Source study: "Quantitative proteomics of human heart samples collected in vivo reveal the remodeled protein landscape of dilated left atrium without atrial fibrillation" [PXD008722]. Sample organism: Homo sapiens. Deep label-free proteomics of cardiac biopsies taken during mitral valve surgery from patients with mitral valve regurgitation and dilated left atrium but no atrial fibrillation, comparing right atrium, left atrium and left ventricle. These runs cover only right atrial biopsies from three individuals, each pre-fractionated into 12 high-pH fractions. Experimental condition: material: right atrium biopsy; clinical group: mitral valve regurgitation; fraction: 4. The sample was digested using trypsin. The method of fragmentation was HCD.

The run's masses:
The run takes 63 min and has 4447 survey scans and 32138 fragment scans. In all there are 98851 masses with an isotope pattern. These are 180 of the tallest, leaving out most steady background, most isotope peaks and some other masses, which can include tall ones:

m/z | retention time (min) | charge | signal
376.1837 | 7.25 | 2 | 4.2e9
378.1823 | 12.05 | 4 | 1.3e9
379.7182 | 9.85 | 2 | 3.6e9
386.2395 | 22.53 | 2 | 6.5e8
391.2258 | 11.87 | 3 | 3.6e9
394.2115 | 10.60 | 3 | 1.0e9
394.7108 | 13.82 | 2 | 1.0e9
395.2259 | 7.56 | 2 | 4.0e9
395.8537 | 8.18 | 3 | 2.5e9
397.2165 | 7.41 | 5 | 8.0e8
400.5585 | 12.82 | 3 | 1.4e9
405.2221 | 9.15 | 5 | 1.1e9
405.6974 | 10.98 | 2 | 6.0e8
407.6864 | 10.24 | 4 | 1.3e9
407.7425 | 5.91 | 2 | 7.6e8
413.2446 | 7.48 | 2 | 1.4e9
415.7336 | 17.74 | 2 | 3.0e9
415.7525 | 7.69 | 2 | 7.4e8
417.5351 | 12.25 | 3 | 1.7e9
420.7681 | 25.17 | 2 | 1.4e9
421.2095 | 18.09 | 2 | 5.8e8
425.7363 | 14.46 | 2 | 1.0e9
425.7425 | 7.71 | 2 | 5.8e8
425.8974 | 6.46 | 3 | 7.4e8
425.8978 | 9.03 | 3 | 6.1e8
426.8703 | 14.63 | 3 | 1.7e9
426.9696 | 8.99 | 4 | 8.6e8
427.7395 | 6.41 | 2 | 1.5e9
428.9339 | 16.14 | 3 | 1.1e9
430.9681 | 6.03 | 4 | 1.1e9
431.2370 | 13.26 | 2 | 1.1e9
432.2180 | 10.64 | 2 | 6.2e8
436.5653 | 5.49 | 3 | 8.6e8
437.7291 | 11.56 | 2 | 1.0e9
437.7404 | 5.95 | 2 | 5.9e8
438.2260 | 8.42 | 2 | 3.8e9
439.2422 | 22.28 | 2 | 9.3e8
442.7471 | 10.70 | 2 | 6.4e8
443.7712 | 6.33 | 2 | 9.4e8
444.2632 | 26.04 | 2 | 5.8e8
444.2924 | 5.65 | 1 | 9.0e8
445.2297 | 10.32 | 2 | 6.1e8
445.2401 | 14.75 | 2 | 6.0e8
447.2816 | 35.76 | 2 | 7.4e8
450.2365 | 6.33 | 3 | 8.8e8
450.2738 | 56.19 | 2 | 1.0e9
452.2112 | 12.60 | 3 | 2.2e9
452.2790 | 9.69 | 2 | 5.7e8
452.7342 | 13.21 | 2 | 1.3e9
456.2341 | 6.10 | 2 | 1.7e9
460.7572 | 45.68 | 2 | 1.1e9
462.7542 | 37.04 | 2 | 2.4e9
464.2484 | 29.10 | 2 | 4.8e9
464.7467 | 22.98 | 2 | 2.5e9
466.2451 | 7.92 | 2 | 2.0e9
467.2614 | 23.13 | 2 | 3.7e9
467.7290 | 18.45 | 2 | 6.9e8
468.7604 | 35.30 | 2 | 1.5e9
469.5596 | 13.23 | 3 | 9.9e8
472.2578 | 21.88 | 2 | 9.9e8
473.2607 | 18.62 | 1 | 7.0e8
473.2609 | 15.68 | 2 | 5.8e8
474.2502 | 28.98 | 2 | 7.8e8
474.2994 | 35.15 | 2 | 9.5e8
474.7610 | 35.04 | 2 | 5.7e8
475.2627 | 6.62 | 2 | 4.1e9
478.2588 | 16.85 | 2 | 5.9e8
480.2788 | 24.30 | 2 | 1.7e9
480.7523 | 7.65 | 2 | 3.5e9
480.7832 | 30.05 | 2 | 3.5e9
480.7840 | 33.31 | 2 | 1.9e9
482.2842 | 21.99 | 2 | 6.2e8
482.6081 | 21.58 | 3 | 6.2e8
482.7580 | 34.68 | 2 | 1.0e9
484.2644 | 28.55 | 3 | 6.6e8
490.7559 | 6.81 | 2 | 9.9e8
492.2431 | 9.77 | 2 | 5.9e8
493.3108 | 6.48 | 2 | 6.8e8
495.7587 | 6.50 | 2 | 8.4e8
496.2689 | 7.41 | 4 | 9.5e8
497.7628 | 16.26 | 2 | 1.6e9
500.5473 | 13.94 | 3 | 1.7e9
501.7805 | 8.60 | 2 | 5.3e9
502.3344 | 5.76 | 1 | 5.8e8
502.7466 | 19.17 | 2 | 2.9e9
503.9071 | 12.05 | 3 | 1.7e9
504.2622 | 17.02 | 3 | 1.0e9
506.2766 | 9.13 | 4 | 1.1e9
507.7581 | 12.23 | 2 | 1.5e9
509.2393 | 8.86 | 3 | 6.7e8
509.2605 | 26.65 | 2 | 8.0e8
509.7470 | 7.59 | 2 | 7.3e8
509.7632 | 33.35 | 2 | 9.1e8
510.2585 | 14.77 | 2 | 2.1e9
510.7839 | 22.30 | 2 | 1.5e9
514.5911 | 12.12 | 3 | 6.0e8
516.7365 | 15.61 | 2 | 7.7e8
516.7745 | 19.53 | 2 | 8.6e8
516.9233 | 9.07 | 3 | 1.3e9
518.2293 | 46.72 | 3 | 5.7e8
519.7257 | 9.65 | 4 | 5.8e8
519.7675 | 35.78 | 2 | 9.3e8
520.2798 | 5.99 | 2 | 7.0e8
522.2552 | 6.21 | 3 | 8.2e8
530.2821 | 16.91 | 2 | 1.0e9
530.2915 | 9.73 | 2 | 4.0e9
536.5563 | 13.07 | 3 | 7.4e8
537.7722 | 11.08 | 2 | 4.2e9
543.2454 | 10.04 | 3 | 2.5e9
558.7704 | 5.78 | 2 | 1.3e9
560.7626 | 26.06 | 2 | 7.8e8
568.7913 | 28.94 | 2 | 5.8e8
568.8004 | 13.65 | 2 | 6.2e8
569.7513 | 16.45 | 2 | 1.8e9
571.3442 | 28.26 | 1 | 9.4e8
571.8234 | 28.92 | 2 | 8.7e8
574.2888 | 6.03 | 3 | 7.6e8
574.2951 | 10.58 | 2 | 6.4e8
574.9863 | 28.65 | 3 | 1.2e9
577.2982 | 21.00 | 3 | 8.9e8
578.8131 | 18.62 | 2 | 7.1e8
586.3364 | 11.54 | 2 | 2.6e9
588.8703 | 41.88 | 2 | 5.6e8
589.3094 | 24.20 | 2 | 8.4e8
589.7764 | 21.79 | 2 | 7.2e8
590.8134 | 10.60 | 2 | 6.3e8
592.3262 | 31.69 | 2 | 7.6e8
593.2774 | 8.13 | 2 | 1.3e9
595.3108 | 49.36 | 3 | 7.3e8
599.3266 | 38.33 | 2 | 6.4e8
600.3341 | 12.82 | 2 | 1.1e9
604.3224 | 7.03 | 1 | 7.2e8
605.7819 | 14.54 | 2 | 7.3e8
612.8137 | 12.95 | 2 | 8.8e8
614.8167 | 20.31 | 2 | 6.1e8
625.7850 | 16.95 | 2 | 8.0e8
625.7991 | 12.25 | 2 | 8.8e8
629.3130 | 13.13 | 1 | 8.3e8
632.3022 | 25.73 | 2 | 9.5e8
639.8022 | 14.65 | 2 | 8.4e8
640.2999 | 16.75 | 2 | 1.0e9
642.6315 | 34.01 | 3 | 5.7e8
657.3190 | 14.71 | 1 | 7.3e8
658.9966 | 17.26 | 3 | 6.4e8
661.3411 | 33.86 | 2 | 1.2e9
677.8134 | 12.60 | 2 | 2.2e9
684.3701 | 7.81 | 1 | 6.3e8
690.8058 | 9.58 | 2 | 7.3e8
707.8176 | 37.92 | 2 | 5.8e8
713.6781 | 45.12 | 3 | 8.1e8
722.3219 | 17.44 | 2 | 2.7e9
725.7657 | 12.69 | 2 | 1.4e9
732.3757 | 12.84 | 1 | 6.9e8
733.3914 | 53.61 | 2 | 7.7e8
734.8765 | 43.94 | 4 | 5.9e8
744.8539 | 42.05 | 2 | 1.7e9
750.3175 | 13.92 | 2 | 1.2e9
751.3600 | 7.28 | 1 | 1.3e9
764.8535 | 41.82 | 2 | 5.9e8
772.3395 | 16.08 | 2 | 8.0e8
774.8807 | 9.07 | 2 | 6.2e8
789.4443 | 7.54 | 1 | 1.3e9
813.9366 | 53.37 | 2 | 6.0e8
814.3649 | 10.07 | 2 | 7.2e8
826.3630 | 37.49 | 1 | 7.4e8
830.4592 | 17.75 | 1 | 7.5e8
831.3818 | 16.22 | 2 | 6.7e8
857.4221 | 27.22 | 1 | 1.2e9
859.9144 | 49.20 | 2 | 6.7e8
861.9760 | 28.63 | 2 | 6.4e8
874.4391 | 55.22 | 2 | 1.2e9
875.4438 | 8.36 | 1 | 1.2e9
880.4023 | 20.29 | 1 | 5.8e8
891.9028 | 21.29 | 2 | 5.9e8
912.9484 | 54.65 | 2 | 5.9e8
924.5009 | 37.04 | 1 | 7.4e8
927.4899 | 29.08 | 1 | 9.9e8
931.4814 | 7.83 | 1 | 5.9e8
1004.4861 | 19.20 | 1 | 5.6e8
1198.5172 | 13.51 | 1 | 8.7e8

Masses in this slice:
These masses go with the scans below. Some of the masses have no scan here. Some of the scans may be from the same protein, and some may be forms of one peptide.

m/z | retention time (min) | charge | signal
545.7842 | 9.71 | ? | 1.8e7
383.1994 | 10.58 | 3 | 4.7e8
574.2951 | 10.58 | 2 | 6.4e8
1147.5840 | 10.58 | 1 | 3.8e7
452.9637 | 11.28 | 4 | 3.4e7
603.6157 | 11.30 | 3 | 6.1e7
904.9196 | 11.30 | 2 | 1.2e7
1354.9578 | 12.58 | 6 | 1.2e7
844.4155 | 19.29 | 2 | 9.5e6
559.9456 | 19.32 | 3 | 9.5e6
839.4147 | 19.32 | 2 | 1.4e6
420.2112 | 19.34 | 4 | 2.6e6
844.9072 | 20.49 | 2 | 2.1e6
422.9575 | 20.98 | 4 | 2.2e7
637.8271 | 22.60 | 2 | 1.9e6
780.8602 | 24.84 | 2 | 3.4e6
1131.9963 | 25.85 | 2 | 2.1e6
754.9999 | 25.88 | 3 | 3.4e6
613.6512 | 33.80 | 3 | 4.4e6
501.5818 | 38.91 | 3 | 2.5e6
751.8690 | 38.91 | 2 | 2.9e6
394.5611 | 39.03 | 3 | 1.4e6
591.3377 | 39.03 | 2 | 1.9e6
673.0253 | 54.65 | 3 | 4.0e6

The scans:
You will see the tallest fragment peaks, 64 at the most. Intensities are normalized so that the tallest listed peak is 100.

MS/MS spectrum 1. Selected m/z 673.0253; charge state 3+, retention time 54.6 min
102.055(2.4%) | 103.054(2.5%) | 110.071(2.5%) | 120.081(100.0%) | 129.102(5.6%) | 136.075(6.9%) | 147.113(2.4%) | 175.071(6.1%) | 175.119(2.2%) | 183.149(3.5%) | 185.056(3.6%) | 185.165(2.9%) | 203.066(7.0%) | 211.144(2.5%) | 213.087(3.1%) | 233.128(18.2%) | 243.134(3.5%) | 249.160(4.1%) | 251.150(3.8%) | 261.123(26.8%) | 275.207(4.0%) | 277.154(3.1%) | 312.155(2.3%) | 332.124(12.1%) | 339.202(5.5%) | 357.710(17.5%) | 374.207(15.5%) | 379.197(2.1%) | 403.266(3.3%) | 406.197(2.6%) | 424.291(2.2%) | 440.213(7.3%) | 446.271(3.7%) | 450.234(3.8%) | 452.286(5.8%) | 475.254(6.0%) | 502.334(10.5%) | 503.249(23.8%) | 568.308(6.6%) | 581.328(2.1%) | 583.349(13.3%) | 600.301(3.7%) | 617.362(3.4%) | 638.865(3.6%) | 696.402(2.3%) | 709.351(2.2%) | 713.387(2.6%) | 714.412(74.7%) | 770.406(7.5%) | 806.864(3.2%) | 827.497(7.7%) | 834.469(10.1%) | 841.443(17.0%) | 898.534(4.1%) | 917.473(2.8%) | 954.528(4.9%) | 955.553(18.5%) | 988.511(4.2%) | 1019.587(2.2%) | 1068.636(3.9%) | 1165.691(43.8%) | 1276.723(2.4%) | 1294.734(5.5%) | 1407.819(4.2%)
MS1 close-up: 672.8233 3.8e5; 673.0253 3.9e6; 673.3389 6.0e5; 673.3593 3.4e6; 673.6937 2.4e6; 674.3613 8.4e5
Labelled peaks:
* 147.113 = y1 +K
* 275.207 = y2 +K
* 403.266 = y3 +Q
* 502.334 = y4 +V
* 617.362 = y5 +D
* 714.412 = y6 +P
* 357.710 = y6^2
* 827.497 = y7 +I
* 898.534 = y8 +A
* 955.553 = y9 +G
* 1068.636 = y10 +L
* 1165.691 = y11 +P
* 583.349 = y11^2
* 1294.734 = y12 +E
* 1407.819 = y13 +L
* 834.469 = y15^2 +PY
* 203.066 = b2 +DS
* 129.102 = y1-H2O
* 696.402 = y6-H2O
* 1276.723 = y12-H2O
* 638.865 = y12-H2O^2
* 185.056 = b2-H2O
* 332.124 = b3-H2O
* 175.071 = a2
* 183.149 = PL-CO internal
* 211.144 = PL internal
* 213.087 = PD internal
* 233.128 = PY-CO internal
* 243.134 = LE internal
* 249.160 = YL-CO internal
* 261.123 = PY internal
* 277.154 = YL internal
* 312.155 = PDV internal
* 339.202 = PLGA internal
* 374.207 = PYL internal
* 406.197 = YLE internal
* 440.213 = PDVQ internal
* 452.286 = PLGAI internal
* 503.249 = PYLE internal
* 568.308 = PDVQK internal
* 600.301 = PYLEP internal
* 713.387 = PYLEPL internal
* 102.055 = immonium E
* 120.081 = immonium F
* 136.075 = immonium Y
ID: DSFPYLEPLGAIPDVQKK
Confidence in the match: 99%
From: Inactive phospholipase C-like protein 1 (PLCL1, Q15111)

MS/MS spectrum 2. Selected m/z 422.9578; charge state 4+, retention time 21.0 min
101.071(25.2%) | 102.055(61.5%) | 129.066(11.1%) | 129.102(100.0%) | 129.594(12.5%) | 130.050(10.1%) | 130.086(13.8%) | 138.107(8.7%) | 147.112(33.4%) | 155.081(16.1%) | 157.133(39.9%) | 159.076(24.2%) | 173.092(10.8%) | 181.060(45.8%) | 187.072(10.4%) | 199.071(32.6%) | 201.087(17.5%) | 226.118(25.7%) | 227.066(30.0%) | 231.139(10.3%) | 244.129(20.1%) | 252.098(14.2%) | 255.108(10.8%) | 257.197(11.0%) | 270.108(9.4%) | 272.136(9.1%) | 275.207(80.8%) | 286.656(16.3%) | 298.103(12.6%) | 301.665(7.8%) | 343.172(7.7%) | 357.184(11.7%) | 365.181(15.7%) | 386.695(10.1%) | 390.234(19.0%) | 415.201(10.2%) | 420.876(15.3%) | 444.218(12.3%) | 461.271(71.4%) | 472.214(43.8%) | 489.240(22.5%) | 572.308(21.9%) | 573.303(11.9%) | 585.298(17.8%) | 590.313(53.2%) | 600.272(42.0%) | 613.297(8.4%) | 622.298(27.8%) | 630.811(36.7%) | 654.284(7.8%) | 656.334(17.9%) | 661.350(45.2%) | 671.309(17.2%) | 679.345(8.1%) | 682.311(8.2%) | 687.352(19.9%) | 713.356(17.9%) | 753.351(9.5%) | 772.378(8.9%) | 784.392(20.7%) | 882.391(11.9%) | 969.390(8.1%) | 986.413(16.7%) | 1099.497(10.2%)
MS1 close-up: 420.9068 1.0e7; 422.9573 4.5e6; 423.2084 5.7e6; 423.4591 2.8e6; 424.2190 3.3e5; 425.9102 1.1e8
Labelled peaks:
* 147.112 = y1 +K
* 275.207 = y2 +K
* 138.107 = y2^2
* 390.234 = y3 +D
* 461.271 = y4 +A
* 231.139 = y4^2
* 590.313 = y5 +E
* 661.350 = y6 +A
* 573.303 = y10^2
* 630.811 = y11^2 +D
* 420.876 = y11^3
* 687.352 = y12^2 +I
* 1099.497 = b10
* 129.102 = y1-H2O
* 130.086 = y1-NH3
* 257.197 = y2-H2O
* 129.594 = y2-NH3^2
* 572.308 = y5-H2O
* 286.656 = y5-H2O^2
* 772.378 = y7-NH3
* 386.695 = y7-NH3^2
* 622.298 = y11-NH3^2
* 227.066 = b2-H2O
* 298.103 = b3-H2O
* 682.311 = b6-H2O
* 753.351 = b7-H2O
* 882.391 = b8-H2O
* 102.055 = a1
* 159.076 = N[+0.9840]A-CO internal
* 173.092 = AE-CO internal
* 187.072 = N[+0.9840]A internal
* 201.087 = AE internal
* 244.129 = DK internal
* 272.136 = DR internal
* 343.172 = DRA internal
* 357.184 = RAE internal
* 472.214 = DRAE internal
* 101.071 = immonium Q
ID: EN[+0.9840]AIDRAEQAEADKK
Confidence in the match: 50%
Close rivals: EN[+0.9840]ALDRAEQAEADKK [50%]
From: Tropomyosin alpha-1 chain (TPM1, P09493) (or a close relative)

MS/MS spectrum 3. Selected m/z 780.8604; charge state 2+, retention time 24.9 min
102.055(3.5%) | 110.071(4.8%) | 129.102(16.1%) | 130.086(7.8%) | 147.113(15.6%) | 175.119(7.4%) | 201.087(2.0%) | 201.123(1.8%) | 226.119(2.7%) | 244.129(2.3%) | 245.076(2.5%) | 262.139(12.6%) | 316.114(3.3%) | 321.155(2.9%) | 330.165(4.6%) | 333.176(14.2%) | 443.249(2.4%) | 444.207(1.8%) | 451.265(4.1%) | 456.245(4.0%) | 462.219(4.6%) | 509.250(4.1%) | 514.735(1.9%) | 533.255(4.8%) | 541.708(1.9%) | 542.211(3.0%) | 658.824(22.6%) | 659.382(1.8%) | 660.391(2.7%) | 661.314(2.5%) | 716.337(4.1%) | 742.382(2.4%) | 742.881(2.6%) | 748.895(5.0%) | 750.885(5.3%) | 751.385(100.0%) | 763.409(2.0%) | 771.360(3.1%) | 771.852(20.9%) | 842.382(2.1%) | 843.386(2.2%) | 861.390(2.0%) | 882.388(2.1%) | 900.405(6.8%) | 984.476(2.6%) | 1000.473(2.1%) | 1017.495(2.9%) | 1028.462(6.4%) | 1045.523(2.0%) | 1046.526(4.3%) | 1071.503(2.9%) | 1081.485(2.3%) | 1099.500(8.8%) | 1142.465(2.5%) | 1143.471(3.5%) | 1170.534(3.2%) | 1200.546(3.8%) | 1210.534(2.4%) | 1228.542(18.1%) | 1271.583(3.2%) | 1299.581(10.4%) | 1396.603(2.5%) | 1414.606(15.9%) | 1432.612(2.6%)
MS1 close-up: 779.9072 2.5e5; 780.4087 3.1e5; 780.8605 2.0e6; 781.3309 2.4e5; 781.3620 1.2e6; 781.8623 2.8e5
Labelled peaks:
* 147.113 = y1 +K
* 262.139 = y2 +D
* 333.176 = y3 +A
* 462.219 = y4 +E
* 533.255 = y5 +A
* 661.314 = y6 +Q
* 861.390 = y8 +AE
* 1017.495 = y9 +R
* 509.250 = y9^2
* 658.824 = y12^2 +AID
* 716.337 = y13^2 +N[+0.9840]
* 245.076 = b2 +EN[+0.9840]
* 316.114 = b3 +A
* 771.360 = b7
* 900.405 = b8 +E
* 1028.462 = b9 +Q
* 514.735 = b9^2
* 1099.500 = b10 +A
* 1228.542 = b11 +E
* 1299.581 = b12 +A
* 1414.606 = b13 +D
* 129.102 = y1-H2O
* 130.086 = y1-NH3
* 244.129 = y2-H2O
* 444.207 = y4-H2O
* 843.386 = y8-H2O
* 1000.473 = y9-NH3
* 882.388 = b8-H2O
* 1081.485 = b10-H2O
* 1210.534 = b11-H2O
* 1396.603 = b13-H2O
* 102.055 = a1
* 1071.503 = a10
* 1200.546 = a11
* 1271.583 = a12
* 771.852 = p-H2O^2
* 201.087 = AE internal
ID: EN[+0.9840]AIDRAEQAEADK
Confidence in the match: 50%
Close rivals: EN[+0.9840]ALDRAEQAEADK [50%]
From: Tropomyosin alpha-1 chain (TPM1, P09493) (or a close relative)

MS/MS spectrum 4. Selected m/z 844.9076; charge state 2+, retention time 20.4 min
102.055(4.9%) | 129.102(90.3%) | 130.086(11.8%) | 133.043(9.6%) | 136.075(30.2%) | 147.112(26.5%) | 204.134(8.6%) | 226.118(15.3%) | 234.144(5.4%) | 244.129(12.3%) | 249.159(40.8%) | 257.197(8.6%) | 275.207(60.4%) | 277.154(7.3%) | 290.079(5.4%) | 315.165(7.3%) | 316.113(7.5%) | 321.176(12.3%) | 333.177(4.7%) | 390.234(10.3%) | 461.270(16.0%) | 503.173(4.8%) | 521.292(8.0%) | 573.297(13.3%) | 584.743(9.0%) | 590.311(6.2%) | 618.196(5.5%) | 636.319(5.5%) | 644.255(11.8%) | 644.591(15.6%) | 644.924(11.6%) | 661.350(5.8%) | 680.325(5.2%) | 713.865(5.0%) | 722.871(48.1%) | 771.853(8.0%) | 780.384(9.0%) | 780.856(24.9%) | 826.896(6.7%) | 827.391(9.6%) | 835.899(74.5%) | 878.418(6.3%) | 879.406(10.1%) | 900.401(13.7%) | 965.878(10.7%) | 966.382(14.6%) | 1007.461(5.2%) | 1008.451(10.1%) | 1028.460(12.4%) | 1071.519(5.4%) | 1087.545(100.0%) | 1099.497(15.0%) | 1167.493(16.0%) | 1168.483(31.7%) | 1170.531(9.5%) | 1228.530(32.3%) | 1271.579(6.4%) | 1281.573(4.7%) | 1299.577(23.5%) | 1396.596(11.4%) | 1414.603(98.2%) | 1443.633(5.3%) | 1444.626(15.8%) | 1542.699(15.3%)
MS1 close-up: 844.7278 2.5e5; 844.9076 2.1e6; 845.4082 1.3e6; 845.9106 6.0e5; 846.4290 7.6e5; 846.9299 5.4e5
Labelled peaks:
* 147.112 = y1 +K
* 275.207 = y2 +K
* 390.234 = y3 +D
* 461.270 = y4 +A
* 590.311 = y5 +E
* 661.350 = y6 +A
* 573.297 = y10^2
* 722.871 = y13^2 +AID
* 780.384 = y14^2 +N[+0.9840]
* 316.113 = b3 +EN[+0.9840]A
* 900.401 = b8
* 1028.460 = b9 +Q
* 1099.497 = b10 +A
* 1228.530 = b11 +E
* 1299.577 = b12 +A
* 1414.603 = b13 +D
* 1542.699 = b14 +K
* 771.853 = b14^2
* 129.102 = y1-H2O
* 130.086 = y1-NH3
* 257.197 = y2-H2O
* 713.865 = y13-H2O^2
* 1281.573 = b12-H2O
* 1396.596 = b13-H2O
* 102.055 = a1
* 1271.579 = a12
* 835.899 = p-H2O^2
* 244.129 = DK internal
* 315.165 = ADK internal
ID: EN[+0.9840]AIDRAEQAEADKK
Confidence in the match: 50%
Close rivals: EN[+0.9840]ALDRAEQAEADKK [50%]
From: Tropomyosin alpha-1 chain (TPM1, P09493) (or a close relative)

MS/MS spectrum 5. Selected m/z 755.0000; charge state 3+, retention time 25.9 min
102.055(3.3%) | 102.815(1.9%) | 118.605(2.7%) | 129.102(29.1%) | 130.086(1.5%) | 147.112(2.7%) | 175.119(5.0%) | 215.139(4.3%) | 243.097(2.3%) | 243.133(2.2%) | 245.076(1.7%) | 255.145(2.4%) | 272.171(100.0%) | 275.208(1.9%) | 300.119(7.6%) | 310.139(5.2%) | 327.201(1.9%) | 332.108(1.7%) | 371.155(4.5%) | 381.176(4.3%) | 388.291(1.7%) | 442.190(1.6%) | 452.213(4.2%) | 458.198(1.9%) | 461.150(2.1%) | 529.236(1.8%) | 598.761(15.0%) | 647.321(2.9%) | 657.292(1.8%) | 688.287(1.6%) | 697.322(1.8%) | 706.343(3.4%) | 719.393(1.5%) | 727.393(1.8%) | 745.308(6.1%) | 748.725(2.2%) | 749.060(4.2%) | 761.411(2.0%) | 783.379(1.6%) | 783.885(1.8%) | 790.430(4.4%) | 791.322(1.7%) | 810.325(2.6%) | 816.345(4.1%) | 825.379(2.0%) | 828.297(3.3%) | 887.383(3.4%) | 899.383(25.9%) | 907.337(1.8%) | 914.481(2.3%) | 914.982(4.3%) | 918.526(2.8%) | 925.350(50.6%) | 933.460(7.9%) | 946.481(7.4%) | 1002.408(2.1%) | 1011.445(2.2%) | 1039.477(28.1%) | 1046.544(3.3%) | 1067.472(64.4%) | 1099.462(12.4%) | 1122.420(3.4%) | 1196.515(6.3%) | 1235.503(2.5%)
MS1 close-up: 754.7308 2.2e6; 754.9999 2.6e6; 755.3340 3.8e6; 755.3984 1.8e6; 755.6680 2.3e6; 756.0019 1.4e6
Labelled peaks:
* 175.119 = y1 +R
* 272.171 = y2 +P
* 688.287 = y6
* 745.308 = y7 +G
* 816.345 = y8 +A
* 887.383 = y9 +A
* 1002.408 = y10 +D
* 1099.462 = y11 +P
* 1196.515 = y12 +P
* 598.761 = y12^2
* 243.097 = b2 +[+42.0106]-AE
* 300.119 = b3 +G
* 371.155 = b4 +A
* 442.190 = b5 +A
* 899.383 = b9
* 1067.472 = b11 +PA
* 255.145 = y2-NH3
* 1039.477 = a11
* 245.076 = ED internal
* 310.139 = PPD internal
* 381.176 = DPAP internal
* 452.213 = PPDAA internal
* 458.198 = GRED internal
* 102.055 = immonium E
ID: [+42.0106]-AEGAAGREDPAPPDAAGGEDDPR
Confidence in the match: 99%
From: Inactive phospholipase C-like protein 1 (PLCL1, Q15111)

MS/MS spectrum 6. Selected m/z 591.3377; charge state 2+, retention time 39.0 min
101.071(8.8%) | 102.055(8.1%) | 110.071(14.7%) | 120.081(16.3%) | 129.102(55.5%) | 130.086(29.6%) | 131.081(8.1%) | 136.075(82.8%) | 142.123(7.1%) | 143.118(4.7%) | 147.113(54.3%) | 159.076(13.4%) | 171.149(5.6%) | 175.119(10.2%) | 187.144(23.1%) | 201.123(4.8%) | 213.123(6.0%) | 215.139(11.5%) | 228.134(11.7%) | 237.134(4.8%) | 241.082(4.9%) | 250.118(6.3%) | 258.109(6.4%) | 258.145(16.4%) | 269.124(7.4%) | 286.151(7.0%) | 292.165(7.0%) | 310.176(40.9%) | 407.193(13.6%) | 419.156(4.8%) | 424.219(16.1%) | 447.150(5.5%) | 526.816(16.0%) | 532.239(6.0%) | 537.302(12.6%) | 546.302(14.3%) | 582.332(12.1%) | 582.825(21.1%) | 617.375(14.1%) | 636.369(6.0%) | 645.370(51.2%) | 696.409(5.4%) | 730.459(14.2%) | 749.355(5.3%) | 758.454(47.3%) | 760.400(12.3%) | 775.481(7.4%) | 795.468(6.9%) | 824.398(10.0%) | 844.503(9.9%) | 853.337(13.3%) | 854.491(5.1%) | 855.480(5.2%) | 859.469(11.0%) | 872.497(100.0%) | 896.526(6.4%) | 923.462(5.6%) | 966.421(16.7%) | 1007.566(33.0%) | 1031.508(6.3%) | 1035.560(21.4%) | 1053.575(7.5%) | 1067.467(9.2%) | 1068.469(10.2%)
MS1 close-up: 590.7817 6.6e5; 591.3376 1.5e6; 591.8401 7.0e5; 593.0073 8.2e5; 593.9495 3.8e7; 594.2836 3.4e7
Labelled peaks:
* 147.113 = y1 +K
* 310.176 = y2 +Y
* 424.219 = y3 +N
* 537.302 = y4 +L
* 636.369 = y5 +V
* 896.526 = y7 +FL
* 526.816 = y8^2 +R
* 286.151 = b2 +ER
* 546.302 = b4 +FL
* 645.370 = b5 +V
* 758.454 = b6 +L
* 872.497 = b7 +N
* 1035.560 = b8 +Y
* 129.102 = y1-H2O
* 130.086 = y1-NH3
* 292.165 = y2-H2O
* 407.193 = y3-NH3
* 269.124 = b2-NH3
* 854.491 = b7-H2O
* 102.055 = a1
* 617.375 = a5
* 730.459 = a6
* 844.503 = a7
* 1007.566 = a8
* 582.332 = p-H2O^2
* 582.825 = p-NH3^2
* 228.134 = LN internal
* 120.081 = immonium F
* 136.075 = immonium Y
ID: ERFLVLNYK
Confidence in the match: 99%
From: Prostaglandin reductase 2 (PTGR2, Q8N8N7)

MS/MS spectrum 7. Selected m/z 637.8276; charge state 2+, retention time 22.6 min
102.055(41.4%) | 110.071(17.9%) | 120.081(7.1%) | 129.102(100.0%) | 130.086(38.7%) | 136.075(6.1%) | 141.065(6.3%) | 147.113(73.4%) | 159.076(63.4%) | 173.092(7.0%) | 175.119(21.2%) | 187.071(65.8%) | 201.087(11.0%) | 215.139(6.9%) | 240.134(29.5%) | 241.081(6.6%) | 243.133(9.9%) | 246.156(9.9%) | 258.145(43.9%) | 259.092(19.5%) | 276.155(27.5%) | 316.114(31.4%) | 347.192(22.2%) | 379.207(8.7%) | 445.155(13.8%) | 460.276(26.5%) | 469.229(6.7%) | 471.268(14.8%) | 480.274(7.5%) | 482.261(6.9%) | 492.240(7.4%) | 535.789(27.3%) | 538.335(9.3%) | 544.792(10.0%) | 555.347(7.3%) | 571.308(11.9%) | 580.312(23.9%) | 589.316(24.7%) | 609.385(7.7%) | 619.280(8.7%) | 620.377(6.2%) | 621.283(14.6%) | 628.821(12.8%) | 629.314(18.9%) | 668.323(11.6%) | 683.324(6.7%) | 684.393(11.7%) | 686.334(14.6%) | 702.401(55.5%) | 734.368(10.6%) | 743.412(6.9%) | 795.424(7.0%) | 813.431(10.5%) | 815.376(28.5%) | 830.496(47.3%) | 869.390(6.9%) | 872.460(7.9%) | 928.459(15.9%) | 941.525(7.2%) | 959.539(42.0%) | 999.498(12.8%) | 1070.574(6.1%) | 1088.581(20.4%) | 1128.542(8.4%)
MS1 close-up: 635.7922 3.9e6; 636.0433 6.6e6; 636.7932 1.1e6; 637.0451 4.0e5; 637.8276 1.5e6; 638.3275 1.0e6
Labelled peaks:
* 147.113 = y1 +K
* 276.155 = y2 +E
* 347.192 = y3 +A
* 460.276 = y4 +L
* 589.316 = y5 +E
* 702.401 = y6 +L
* 830.496 = y7 +K
* 959.539 = y8 +E
* 480.274 = y8^2
* 1088.581 = y9 +Q[+0.9840]
* 544.792 = y9^2
* 580.312 = y10^2 +A
* 187.071 = b2 +DA
* 316.114 = b3 +Q[+0.9840]
* 445.155 = b4 +E
* 686.334 = b6 +KL
* 815.376 = b7 +E
* 928.459 = b8 +L
* 999.498 = b9 +A
* 1128.542 = b10 +E
* 129.102 = y1-H2O
* 130.086 = y1-NH3
* 258.145 = y2-H2O
* 571.308 = y5-H2O
* 684.393 = y6-H2O
* 941.525 = y8-H2O
* 471.268 = y8-H2O^2
* 1070.574 = y9-H2O
* 535.789 = y9-H2O^2
* 668.323 = b6-H2O
* 159.076 = a2
* 628.821 = p-H2O^2
* 629.314 = p-NH3^2
* 173.092 = AQ[+0.9840]-CO internal
* 201.087 = AQ[+0.9840] internal
* 215.139 = LE-CO internal
* 241.081 = Q[+0.9840]E-H2O internal
* 243.133 = LE internal
* 259.092 = Q[+0.9840]E internal
* 102.055 = immonium E
ID: DAQ[+0.9840]EKLELAEK
Confidence in the match: 99%
From: Tropomyosin alpha-1 chain (TPM1, P09493) (or a close relative)

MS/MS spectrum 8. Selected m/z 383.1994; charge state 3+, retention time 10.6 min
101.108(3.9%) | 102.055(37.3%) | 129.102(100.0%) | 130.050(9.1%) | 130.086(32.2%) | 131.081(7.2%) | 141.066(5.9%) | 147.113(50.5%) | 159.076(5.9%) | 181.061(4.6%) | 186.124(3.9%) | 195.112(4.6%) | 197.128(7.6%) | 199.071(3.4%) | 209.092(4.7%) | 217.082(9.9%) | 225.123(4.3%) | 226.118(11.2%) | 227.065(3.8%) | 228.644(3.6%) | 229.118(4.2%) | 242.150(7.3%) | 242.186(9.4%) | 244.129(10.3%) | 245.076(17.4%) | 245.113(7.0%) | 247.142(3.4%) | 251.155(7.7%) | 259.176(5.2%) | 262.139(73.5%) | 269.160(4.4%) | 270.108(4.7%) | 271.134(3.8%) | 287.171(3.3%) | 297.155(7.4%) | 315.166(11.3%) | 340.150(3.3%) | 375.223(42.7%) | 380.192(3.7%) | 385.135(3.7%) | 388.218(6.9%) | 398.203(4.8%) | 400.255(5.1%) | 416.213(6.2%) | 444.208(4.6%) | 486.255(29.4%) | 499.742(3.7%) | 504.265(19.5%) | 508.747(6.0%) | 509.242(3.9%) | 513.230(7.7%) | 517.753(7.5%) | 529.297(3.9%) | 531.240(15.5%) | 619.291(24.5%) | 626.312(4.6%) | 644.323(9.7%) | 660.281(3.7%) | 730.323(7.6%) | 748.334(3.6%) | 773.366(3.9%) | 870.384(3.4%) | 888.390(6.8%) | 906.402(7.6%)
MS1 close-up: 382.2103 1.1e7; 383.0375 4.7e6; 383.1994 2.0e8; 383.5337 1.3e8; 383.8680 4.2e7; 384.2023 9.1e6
Labelled peaks:
* 147.113 = y1 +K
* 262.139 = y2 +D
* 375.223 = y3 +L
* 504.265 = y4 +E
* 619.291 = y5 +D
* 748.334 = y6 +E
* 906.402 = y8 +GT
* 517.753 = y9^2 +K
* 242.186 = b2 +LK
* 400.255 = b4 +GT
* 529.297 = b5 +E
* 644.323 = b6 +D
* 773.366 = b7 +E
* 129.102 = y1-H2O
* 130.086 = y1-NH3
* 244.129 = y2-H2O
* 245.113 = y2-NH3
* 486.255 = y4-H2O
* 730.323 = y6-H2O
* 888.390 = y8-H2O
* 508.747 = y9-H2O^2
* 509.242 = y9-NH3^2
* 626.312 = b6-H2O
* 131.081 = GT-CO internal
* 141.066 = GT-H2O internal
* 159.076 = GT internal
* 186.124 = KG internal
* 217.082 = ED-CO internal
* 227.065 = ED-H2O internal
* 229.118 = LD internal
* 245.076 = ED internal
* 269.160 = KGT-H2O internal
* 287.171 = KGT internal
* 416.213 = KGTE internal
* 101.108 = immonium K
* 102.055 = immonium E
ID: LKGTEDELDK
Confidence in the match: 99%
From: Tropomyosin alpha-1 chain (TPM1, P09493) (or a close relative)

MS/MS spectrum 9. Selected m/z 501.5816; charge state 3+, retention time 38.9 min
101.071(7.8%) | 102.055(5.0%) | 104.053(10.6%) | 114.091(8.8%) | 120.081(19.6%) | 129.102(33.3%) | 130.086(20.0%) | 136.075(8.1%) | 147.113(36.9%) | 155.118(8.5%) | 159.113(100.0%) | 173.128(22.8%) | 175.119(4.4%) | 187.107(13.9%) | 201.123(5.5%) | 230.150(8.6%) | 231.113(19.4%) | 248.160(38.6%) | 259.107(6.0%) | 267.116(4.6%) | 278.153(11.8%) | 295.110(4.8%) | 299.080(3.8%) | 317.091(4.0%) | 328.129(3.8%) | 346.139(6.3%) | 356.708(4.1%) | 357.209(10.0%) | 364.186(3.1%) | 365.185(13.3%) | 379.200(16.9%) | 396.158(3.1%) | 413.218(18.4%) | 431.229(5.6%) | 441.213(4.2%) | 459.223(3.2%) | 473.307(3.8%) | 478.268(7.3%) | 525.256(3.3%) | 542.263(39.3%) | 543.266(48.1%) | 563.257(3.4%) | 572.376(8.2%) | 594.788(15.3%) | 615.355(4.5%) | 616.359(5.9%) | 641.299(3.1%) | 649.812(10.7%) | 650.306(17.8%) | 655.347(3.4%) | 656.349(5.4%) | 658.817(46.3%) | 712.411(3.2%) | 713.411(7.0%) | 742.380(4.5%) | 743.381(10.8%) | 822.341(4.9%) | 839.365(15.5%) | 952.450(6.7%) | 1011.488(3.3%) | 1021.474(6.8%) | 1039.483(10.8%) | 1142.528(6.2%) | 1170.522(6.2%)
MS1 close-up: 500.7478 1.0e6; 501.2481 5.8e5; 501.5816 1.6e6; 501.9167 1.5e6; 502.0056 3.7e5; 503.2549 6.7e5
Labelled peaks:
* 147.113 = y1 +K
* 278.153 = y2 +M
* 365.185 = y3 +S
* 478.268 = y4 +L
* 594.788 = y9^2
* 658.817 = y10^2 +Q
* 187.107 = b2 +SV
* 129.102 = y1-H2O
* 130.086 = y1-NH3
* 649.812 = y10-H2O^2
* 650.306 = y10-NH3^2
* 159.113 = a2
* 173.128 = LS-CO internal
* 201.123 = LS internal
* 563.257 = QYRD internal
* 101.071 = immonium Q
* 102.055 = immonium E
* 104.053 = immonium M
* 120.081 = immonium F
* 136.075 = immonium Y
ID: SVQYRDFELSMK
Confidence in the match: 99%
From: Inactive phospholipase C-like protein 1 (PLCL1, Q15111)

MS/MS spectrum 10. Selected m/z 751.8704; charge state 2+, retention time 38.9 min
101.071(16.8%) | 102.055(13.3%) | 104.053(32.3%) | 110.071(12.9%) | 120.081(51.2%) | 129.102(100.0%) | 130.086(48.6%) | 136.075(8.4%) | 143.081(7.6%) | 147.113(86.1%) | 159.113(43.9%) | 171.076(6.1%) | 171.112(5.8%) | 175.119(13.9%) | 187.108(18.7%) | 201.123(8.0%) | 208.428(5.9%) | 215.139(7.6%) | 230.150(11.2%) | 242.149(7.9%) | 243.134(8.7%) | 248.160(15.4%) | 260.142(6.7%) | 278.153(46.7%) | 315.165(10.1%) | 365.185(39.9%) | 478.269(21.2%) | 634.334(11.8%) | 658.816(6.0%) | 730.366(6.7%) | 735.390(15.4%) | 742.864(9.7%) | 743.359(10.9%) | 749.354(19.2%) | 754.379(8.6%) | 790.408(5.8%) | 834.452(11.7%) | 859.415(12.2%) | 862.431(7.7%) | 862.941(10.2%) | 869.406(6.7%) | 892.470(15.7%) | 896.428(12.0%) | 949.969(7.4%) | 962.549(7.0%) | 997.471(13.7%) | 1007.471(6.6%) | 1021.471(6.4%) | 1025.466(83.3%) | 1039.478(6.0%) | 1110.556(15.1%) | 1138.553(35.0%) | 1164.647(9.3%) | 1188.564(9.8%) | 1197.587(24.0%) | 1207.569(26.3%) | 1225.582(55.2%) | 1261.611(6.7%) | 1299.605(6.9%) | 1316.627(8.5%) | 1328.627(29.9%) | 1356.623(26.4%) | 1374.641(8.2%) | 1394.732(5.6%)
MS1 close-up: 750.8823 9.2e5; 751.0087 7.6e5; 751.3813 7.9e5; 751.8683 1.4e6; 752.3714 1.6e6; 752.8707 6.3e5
The same neutral mass as scan 9, in a different charge state and at about the same time. Shared peaks include that scan's b2, y1, y2, y3, y4 and y10^2.
Labelled peaks:
* 147.113 = y1 +K
* 278.153 = y2 +M
* 365.185 = y3 +S
* 478.269 = y4 +L
* 754.379 = y6 +FE
* 869.406 = y7 +D
* 1188.564 = y9 +YR
* 1316.627 = y10 +Q
* 658.816 = y10^2
* 187.108 = b2 +SV
* 315.165 = b3 +Q
* 634.334 = b5 +YR
* 749.354 = b6 +D
* 896.428 = b7 +F
* 1025.466 = b8 +E
* 1138.553 = b9 +L
* 1225.582 = b10 +S
* 1356.623 = b11 +M
* 129.102 = y1-H2O
* 130.086 = y1-NH3
* 260.142 = y2-H2O
* 1299.605 = y10-NH3
* 1207.569 = b10-H2O
* 159.113 = a2
* 997.471 = a8
* 1110.556 = a9
* 1197.587 = a10
* 1328.627 = a11
* 742.864 = p-H2O^2
* 743.359 = p-NH3^2
* 201.123 = LS internal
* 215.139 = EL-CO internal
* 243.134 = EL internal
* 101.071 = immonium Q
* 102.055 = immonium E
* 104.053 = immonium M
* 120.081 = immonium F
* 136.075 = immonium Y
ID: SVQYRDFELSMK
Confidence in the match: 99%
From: Inactive phospholipase C-like protein 1 (PLCL1, Q15111)

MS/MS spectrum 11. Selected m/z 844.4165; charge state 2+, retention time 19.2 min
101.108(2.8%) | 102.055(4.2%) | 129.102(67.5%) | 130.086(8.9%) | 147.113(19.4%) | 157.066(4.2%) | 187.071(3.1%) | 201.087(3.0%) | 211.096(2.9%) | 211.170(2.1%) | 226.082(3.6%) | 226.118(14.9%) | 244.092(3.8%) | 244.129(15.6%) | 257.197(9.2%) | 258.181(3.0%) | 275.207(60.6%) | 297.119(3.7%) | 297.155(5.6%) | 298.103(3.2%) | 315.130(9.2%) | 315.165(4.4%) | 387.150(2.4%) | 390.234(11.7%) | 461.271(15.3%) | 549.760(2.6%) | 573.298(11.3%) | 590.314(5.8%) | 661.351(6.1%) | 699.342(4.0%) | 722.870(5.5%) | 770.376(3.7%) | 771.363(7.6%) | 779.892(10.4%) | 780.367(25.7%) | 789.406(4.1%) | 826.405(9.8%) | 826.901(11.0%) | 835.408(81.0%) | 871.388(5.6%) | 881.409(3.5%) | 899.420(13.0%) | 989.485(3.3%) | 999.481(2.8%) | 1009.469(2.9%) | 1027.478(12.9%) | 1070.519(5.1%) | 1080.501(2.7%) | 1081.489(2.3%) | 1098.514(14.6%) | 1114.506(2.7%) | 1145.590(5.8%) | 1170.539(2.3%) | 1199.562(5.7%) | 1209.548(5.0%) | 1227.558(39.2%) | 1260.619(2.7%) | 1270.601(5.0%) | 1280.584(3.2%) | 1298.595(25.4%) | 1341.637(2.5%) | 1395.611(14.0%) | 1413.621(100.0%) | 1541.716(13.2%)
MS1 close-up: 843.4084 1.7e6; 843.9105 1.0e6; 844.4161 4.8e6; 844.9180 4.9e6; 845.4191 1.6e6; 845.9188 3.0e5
Labelled peaks:
* 147.113 = y1 +K
* 275.207 = y2 +K
* 390.234 = y3 +D
* 461.271 = y4 +A
* 590.314 = y5 +E
* 661.351 = y6 +A
* 789.406 = y7 +Q
* 989.485 = y9 +AE
* 1145.590 = y10 +R
* 573.298 = y10^2
* 1260.619 = y11 +D
* 722.870 = y13^2 +AI
* 779.892 = y14^2 +N
* 244.092 = b2 +EN
* 315.130 = b3 +A
* 699.342 = b6 +IDR
* 770.376 = b7 +A
* 899.420 = b8 +E
* 1027.478 = b9 +Q
* 1098.514 = b10 +A
* 549.760 = b10^2
* 1227.558 = b11 +E
* 1298.595 = b12 +A
* 1413.621 = b13 +D
* 1541.716 = b14 +K
* 771.363 = b14^2
* 129.102 = y1-H2O
* 130.086 = y1-NH3
* 257.197 = y2-H2O
* 258.181 = y2-NH3
* 226.082 = b2-H2O
* 297.119 = b3-H2O
* 298.103 = b3-NH3
* 881.409 = b8-H2O
* 1009.469 = b9-H2O
* 1080.501 = b10-H2O
* 1081.489 = b10-NH3
* 1209.548 = b11-H2O
* 1280.584 = b12-H2O
* 1395.611 = b13-H2O
* 102.055 = a1
* 999.481 = a9
* 1070.519 = a10
* 1199.562 = a11
* 1270.601 = a12
* 835.408 = p-H2O^2
* 187.071 = AD internal
* 201.087 = AE internal
* 244.129 = DK internal
* 315.165 = ADK internal
* 387.150 = AEAD internal
* 101.108 = immonium K
ID: ENAIDRAEQAEADKK
Confidence in the match: 50%
Close rivals: ENALDRAEQAEADKK [50%]
From: Tropomyosin alpha-1 chain (TPM1, P09493) (or a close relative)

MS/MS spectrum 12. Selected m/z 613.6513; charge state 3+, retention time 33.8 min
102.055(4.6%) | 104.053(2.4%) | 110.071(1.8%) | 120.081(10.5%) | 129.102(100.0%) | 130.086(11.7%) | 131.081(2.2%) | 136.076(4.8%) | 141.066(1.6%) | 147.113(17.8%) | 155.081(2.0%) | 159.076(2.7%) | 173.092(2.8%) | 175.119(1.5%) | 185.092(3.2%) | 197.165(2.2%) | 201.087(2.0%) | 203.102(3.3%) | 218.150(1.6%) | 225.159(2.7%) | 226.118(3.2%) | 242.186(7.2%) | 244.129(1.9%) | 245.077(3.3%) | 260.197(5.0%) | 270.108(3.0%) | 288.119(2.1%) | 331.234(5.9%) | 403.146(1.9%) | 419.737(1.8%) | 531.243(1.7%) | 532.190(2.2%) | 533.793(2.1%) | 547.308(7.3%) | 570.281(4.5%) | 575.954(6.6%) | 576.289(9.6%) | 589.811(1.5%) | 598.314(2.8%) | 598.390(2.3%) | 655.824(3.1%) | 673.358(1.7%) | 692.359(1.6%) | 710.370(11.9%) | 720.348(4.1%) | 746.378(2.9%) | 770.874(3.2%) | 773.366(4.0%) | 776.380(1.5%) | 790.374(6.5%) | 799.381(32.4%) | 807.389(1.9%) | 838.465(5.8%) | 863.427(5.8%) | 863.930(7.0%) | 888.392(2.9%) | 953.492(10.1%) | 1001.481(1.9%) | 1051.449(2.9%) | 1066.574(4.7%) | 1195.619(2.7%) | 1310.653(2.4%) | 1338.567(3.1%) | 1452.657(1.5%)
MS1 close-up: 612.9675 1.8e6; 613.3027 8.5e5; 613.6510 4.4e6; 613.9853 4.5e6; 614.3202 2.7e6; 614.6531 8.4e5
Compared with scan 8, the neutral mass is about 691.36 Da heavier. The peaks in common include that scan's b2, b7 and y1. Moved by the same mass, divided by the ion's charge: that scan's y2 to 953.492 (y8 here), y3 to 1066.574 (y9 here), y4 to 1195.619 (y10 here), y5 to 1310.653 (y11 here), y9^2 to 863.427 (y15^2 here).
Labelled peaks:
* 147.113 = y1 +K
* 260.197 = y2 +L
* 331.234 = y3 +A
* 547.308 = y5 +SE
* 710.370 = y6 +Y
* 838.465 = y7 +K
* 419.737 = y7^2
* 953.492 = y8 +D
* 1066.574 = y9 +L
* 533.793 = y9^2
* 1195.619 = y10 +E
* 598.314 = y10^2
* 1310.653 = y11 +D
* 655.824 = y11^2
* 720.348 = y12^2 +E
* 770.874 = y13^2 +T
* 799.381 = y14^2 +G
* 863.427 = y15^2 +K
* 575.954 = y15^3
* 242.186 = b2 +LK
* 773.366 = b7
* 1001.481 = b9 +LD
* 790.374 = b14^2
* 129.102 = y1-H2O
* 130.086 = y1-NH3
* 692.359 = y6-H2O
* 225.159 = b2-NH3
* 131.081 = GT-CO internal
* 141.066 = GT-H2O internal
* 159.076 = GT internal
* 173.092 = EA-CO internal
* 201.087 = EA internal
* 244.129 = DK internal
* 245.077 = ED internal
* 270.108 = GTE-H2O internal
* 288.119 = GTE internal
* 403.146 = GTED internal
* 102.055 = immonium E
* 136.076 = immonium Y
* 576.289 = y15^3+i
* 863.930 = y15^2+i
ID: LKGTEDELDKYSEALK
Confidence in the match: 99%
From: Tropomyosin alpha-1 chain (TPM1, P09493) (or a close relative)

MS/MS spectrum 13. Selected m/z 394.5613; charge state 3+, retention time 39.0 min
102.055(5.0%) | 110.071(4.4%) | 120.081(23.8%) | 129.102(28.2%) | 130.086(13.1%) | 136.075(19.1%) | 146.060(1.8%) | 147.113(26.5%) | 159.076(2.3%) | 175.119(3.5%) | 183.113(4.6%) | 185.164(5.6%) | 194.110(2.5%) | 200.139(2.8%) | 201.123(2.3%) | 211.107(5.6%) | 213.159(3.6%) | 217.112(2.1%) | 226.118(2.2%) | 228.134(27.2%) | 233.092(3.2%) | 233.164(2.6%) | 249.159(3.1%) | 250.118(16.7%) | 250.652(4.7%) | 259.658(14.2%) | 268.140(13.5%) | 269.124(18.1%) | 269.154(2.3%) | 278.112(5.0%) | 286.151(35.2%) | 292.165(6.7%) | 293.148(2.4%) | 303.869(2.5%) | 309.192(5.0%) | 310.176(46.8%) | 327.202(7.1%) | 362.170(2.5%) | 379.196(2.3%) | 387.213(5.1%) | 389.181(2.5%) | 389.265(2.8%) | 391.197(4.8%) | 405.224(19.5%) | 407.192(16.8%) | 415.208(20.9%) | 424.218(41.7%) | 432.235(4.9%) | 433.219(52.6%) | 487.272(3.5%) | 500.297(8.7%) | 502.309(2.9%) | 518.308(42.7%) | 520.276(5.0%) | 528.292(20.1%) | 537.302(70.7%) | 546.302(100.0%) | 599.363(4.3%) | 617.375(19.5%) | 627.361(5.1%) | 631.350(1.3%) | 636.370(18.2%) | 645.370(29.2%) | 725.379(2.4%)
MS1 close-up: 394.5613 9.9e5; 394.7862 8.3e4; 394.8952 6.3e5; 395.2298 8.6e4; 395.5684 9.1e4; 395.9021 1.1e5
The same neutral mass as scan 6, in a different charge state and at about the same time. Recurring here: that scan's b2, b4, b5, y1, y2, y3, y4 and y5.
Labelled peaks:
* 147.113 = y1 +K
* 310.176 = y2 +Y
* 424.218 = y3 +N
* 537.302 = y4 +L
* 269.154 = y4^2
* 636.370 = y5 +V
* 286.151 = b2 +ER
* 433.219 = b3 +F
* 217.112 = b3^2
* 546.302 = b4 +L
* 645.370 = b5 +V
* 129.102 = y1-H2O
* 130.086 = y1-NH3
* 292.165 = y2-H2O
* 293.148 = y2-NH3
* 407.192 = y3-NH3
* 520.276 = y4-NH3
* 268.140 = b2-H2O
* 269.124 = b2-NH3
* 415.208 = b3-H2O
* 528.292 = b4-H2O
* 627.361 = b5-H2O
* 102.055 = a1
* 405.224 = a3
* 518.308 = a4
* 617.375 = a5
* 185.164 = LV-CO internal
* 200.139 = LN-CO internal
* 213.159 = LV internal
* 228.134 = LN internal
* 250.118 = NY-CO internal
* 278.112 = NY internal
* 327.202 = VLN internal
* 391.197 = LNY internal
* 120.081 = immonium F
* 136.075 = immonium Y
ID: ERFLVLNYK
Confidence in the match: 99%
From: Prostaglandin reductase 2 (PTGR2, Q8N8N7)

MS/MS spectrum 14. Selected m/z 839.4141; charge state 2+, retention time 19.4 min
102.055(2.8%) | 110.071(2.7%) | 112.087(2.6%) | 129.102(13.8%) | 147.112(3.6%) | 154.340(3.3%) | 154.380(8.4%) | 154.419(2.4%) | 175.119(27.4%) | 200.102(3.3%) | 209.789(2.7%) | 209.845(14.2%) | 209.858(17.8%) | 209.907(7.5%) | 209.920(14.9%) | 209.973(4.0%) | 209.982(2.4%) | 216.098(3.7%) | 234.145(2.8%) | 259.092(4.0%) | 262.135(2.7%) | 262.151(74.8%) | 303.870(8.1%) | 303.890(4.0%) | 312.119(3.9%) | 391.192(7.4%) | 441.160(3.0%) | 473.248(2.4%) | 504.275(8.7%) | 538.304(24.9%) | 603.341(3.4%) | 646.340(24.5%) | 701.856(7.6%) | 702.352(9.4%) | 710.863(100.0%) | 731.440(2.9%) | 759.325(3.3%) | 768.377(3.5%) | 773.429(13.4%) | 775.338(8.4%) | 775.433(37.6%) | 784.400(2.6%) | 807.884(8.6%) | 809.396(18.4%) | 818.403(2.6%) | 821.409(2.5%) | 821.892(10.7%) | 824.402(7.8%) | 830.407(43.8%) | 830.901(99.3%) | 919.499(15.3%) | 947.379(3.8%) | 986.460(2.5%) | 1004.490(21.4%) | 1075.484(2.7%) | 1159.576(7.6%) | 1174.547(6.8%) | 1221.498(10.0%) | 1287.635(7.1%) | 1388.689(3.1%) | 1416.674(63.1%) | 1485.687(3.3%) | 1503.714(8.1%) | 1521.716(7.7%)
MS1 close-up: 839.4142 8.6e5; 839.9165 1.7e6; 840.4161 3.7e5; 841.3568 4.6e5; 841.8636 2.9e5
Labelled peaks:
* 175.119 = y1 +R
* 262.151 = y2 +S
* 391.192 = y3 +E
* 504.275 = y4 +I
* 603.341 = y5 +V
* 731.440 = y6 +K
* 919.499 = y8 +GM
* 538.304 = y9^2 +R
* 646.340 = y11^2 +SE
* 710.863 = y12^2 +E
* 768.377 = y13^2 +D
* 759.325 = b7
* 947.379 = b9 +GM
* 1075.484 = b10 +K
* 1174.547 = b11 +V
* 1287.635 = b12 +I
* 1416.674 = b13 +E
* 1503.714 = b14 +S
* 701.856 = y12-H2O^2
* 702.352 = y12-NH3^2
* 1485.687 = b14-H2O
* 1388.689 = a13
* 830.407 = p-H2O^2
* 830.901 = p-NH3^2
* 102.055 = immonium E
* 112.087 = immonium R-NH3
ID: AADESERGMKVIESR
Confidence in the match: 99%
From: Tropomyosin alpha-1 chain (TPM1, P09493)

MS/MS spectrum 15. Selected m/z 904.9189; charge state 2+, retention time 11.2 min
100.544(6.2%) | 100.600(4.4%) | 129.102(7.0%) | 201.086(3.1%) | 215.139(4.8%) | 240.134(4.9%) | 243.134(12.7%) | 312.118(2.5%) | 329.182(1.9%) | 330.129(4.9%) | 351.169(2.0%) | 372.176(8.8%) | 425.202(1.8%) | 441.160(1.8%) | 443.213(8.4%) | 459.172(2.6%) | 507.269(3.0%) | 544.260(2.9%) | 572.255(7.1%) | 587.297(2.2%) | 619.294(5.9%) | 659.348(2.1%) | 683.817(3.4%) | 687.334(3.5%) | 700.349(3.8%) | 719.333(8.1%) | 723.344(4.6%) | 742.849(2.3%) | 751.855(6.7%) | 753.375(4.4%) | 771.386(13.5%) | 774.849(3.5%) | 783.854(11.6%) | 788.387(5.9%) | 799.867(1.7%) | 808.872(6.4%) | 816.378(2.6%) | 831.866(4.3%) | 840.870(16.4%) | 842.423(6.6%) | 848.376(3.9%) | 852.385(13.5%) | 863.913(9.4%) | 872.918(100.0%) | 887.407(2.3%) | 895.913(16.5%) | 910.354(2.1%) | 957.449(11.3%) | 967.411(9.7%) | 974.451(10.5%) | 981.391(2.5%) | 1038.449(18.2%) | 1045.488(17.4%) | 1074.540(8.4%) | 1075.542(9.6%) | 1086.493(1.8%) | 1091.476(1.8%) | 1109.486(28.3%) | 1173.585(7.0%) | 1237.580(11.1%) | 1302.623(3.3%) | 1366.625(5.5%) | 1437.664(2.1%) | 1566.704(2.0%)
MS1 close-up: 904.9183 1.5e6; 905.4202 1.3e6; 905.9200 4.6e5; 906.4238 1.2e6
Labelled peaks:
* 351.169 = y3 +GM[+15.9949]K
* 507.269 = y4 +R
* 723.344 = y6 +SE
* 852.385 = y7 +E
* 967.411 = y8 +D
* 1038.449 = y9 +A
* 1109.486 = y10 +A
* 1237.580 = y11 +K
* 619.294 = y11^2
* 1366.625 = y12 +E
* 683.817 = y12^2
* 1437.664 = y13 +A
* 719.333 = y13^2
* 1566.704 = y14 +E
* 783.854 = y14^2
* 848.376 = y15^2 +E
* 243.134 = b2 +LE
* 372.176 = b3 +E
* 443.213 = b4 +A
* 572.255 = b5 +E
* 700.349 = b6 +K
* 771.386 = b7 +A
* 842.423 = b8 +A
* 957.449 = b9 +D
* 1086.493 = b10 +E
* 831.866 = b15^2
* 129.102 = y1-H2O
* 659.348 = y6-CH4SO
* 788.387 = y7-CH4SO
* 974.451 = y9-CH4SO
* 1045.488 = y10-CH4SO
* 1091.476 = y10-H2O
* 1173.585 = y11-CH4SO
* 587.297 = y11-CH4SO^2
* 1302.623 = y12-CH4SO
* 687.334 = y13-CH4SO^2
* 751.855 = y14-CH4SO^2
* 774.849 = y14-H2O^2
* 816.378 = y15-CH4SO^2
* 425.202 = b4-H2O
* 753.375 = b7-H2O
* 215.139 = a2
* 544.260 = a5
* 872.918 = p-CH4SO^2
* 895.913 = p-H2O^2
* 201.086 = EA internal
* 312.118 = EEA-H2O internal
* 329.182 = AEK internal
* 330.129 = EEA internal
* 459.172 = EEAE internal
ID: LEEAEKAADESERGM[+15.9949]K
Confidence in the match: 99%
From: Tropomyosin alpha-1 chain (TPM1, P09493) (or a close relative)

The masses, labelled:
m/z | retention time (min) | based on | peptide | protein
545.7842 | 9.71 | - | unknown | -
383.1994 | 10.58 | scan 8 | LKGTEDELDK | TPM1 (or a close relative)
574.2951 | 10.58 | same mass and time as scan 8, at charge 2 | LKGTEDELDK | TPM1 (or a close relative)
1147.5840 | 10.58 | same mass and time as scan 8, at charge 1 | LKGTEDELDK | TPM1 (or a close relative)
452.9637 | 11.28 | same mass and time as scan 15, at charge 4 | LEEAEKAADESERGM[+15.9949]K | TPM1 (or a close relative)
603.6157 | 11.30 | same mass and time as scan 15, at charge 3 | LEEAEKAADESERGM[+15.9949]K | TPM1 (or a close relative)
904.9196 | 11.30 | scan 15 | LEEAEKAADESERGM[+15.9949]K | TPM1 (or a close relative)
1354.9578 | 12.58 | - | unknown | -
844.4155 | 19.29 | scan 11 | ENAIDRAEQAEADKK (I or L uncertain) | TPM1 (or a close relative)
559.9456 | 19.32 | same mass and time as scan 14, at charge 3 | AADESERGMKVIESR | TPM1
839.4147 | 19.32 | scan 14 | AADESERGMKVIESR | TPM1
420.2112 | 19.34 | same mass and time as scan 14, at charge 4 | AADESERGMKVIESR | TPM1
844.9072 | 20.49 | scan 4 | EN[+0.9840]AIDRAEQAEADKK (I or L uncertain) | TPM1 (or a close relative)
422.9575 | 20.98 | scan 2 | EN[+0.9840]AIDRAEQAEADKK (I or L uncertain) | TPM1 (or a close relative)
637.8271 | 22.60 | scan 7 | DAQ[+0.9840]EKLELAEK | TPM1 (or a close relative)
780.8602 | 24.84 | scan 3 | EN[+0.9840]AIDRAEQAEADK (I or L uncertain) | TPM1 (or a close relative)
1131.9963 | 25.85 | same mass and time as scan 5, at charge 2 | [+42.0106]-AEGAAGREDPAPPDAAGGEDDPR | PLCL1
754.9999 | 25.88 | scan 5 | [+42.0106]-AEGAAGREDPAPPDAAGGEDDPR | PLCL1
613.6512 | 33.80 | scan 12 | LKGTEDELDKYSEALK | TPM1 (or a close relative)
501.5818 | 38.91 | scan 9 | SVQYRDFELSMK | PLCL1
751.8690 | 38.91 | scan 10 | SVQYRDFELSMK | PLCL1
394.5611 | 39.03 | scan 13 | ERFLVLNYK | PTGR2
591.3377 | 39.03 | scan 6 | ERFLVLNYK | PTGR2
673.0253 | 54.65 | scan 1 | DSFPYLEPLGAIPDVQKK | PLCL1

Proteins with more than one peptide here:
- Scans 1, 5, 9 and 10: 3 peptides of Inactive phospholipase C-like protein 1 (PLCL1, Q15111). These scans cover residues 2-24, 594-605 and 949-966 of its 1095 residues.
- Scans 2, 3, 4, 7, 8, 11, 12, 14 and 15: 7 peptides of Tropomyosin alpha-1 chain (TPM1, P09493). These scans cover residues 16-30, 50-76 and 113-133 of its 284 residues. 6 of the peptides could also come from a close relative.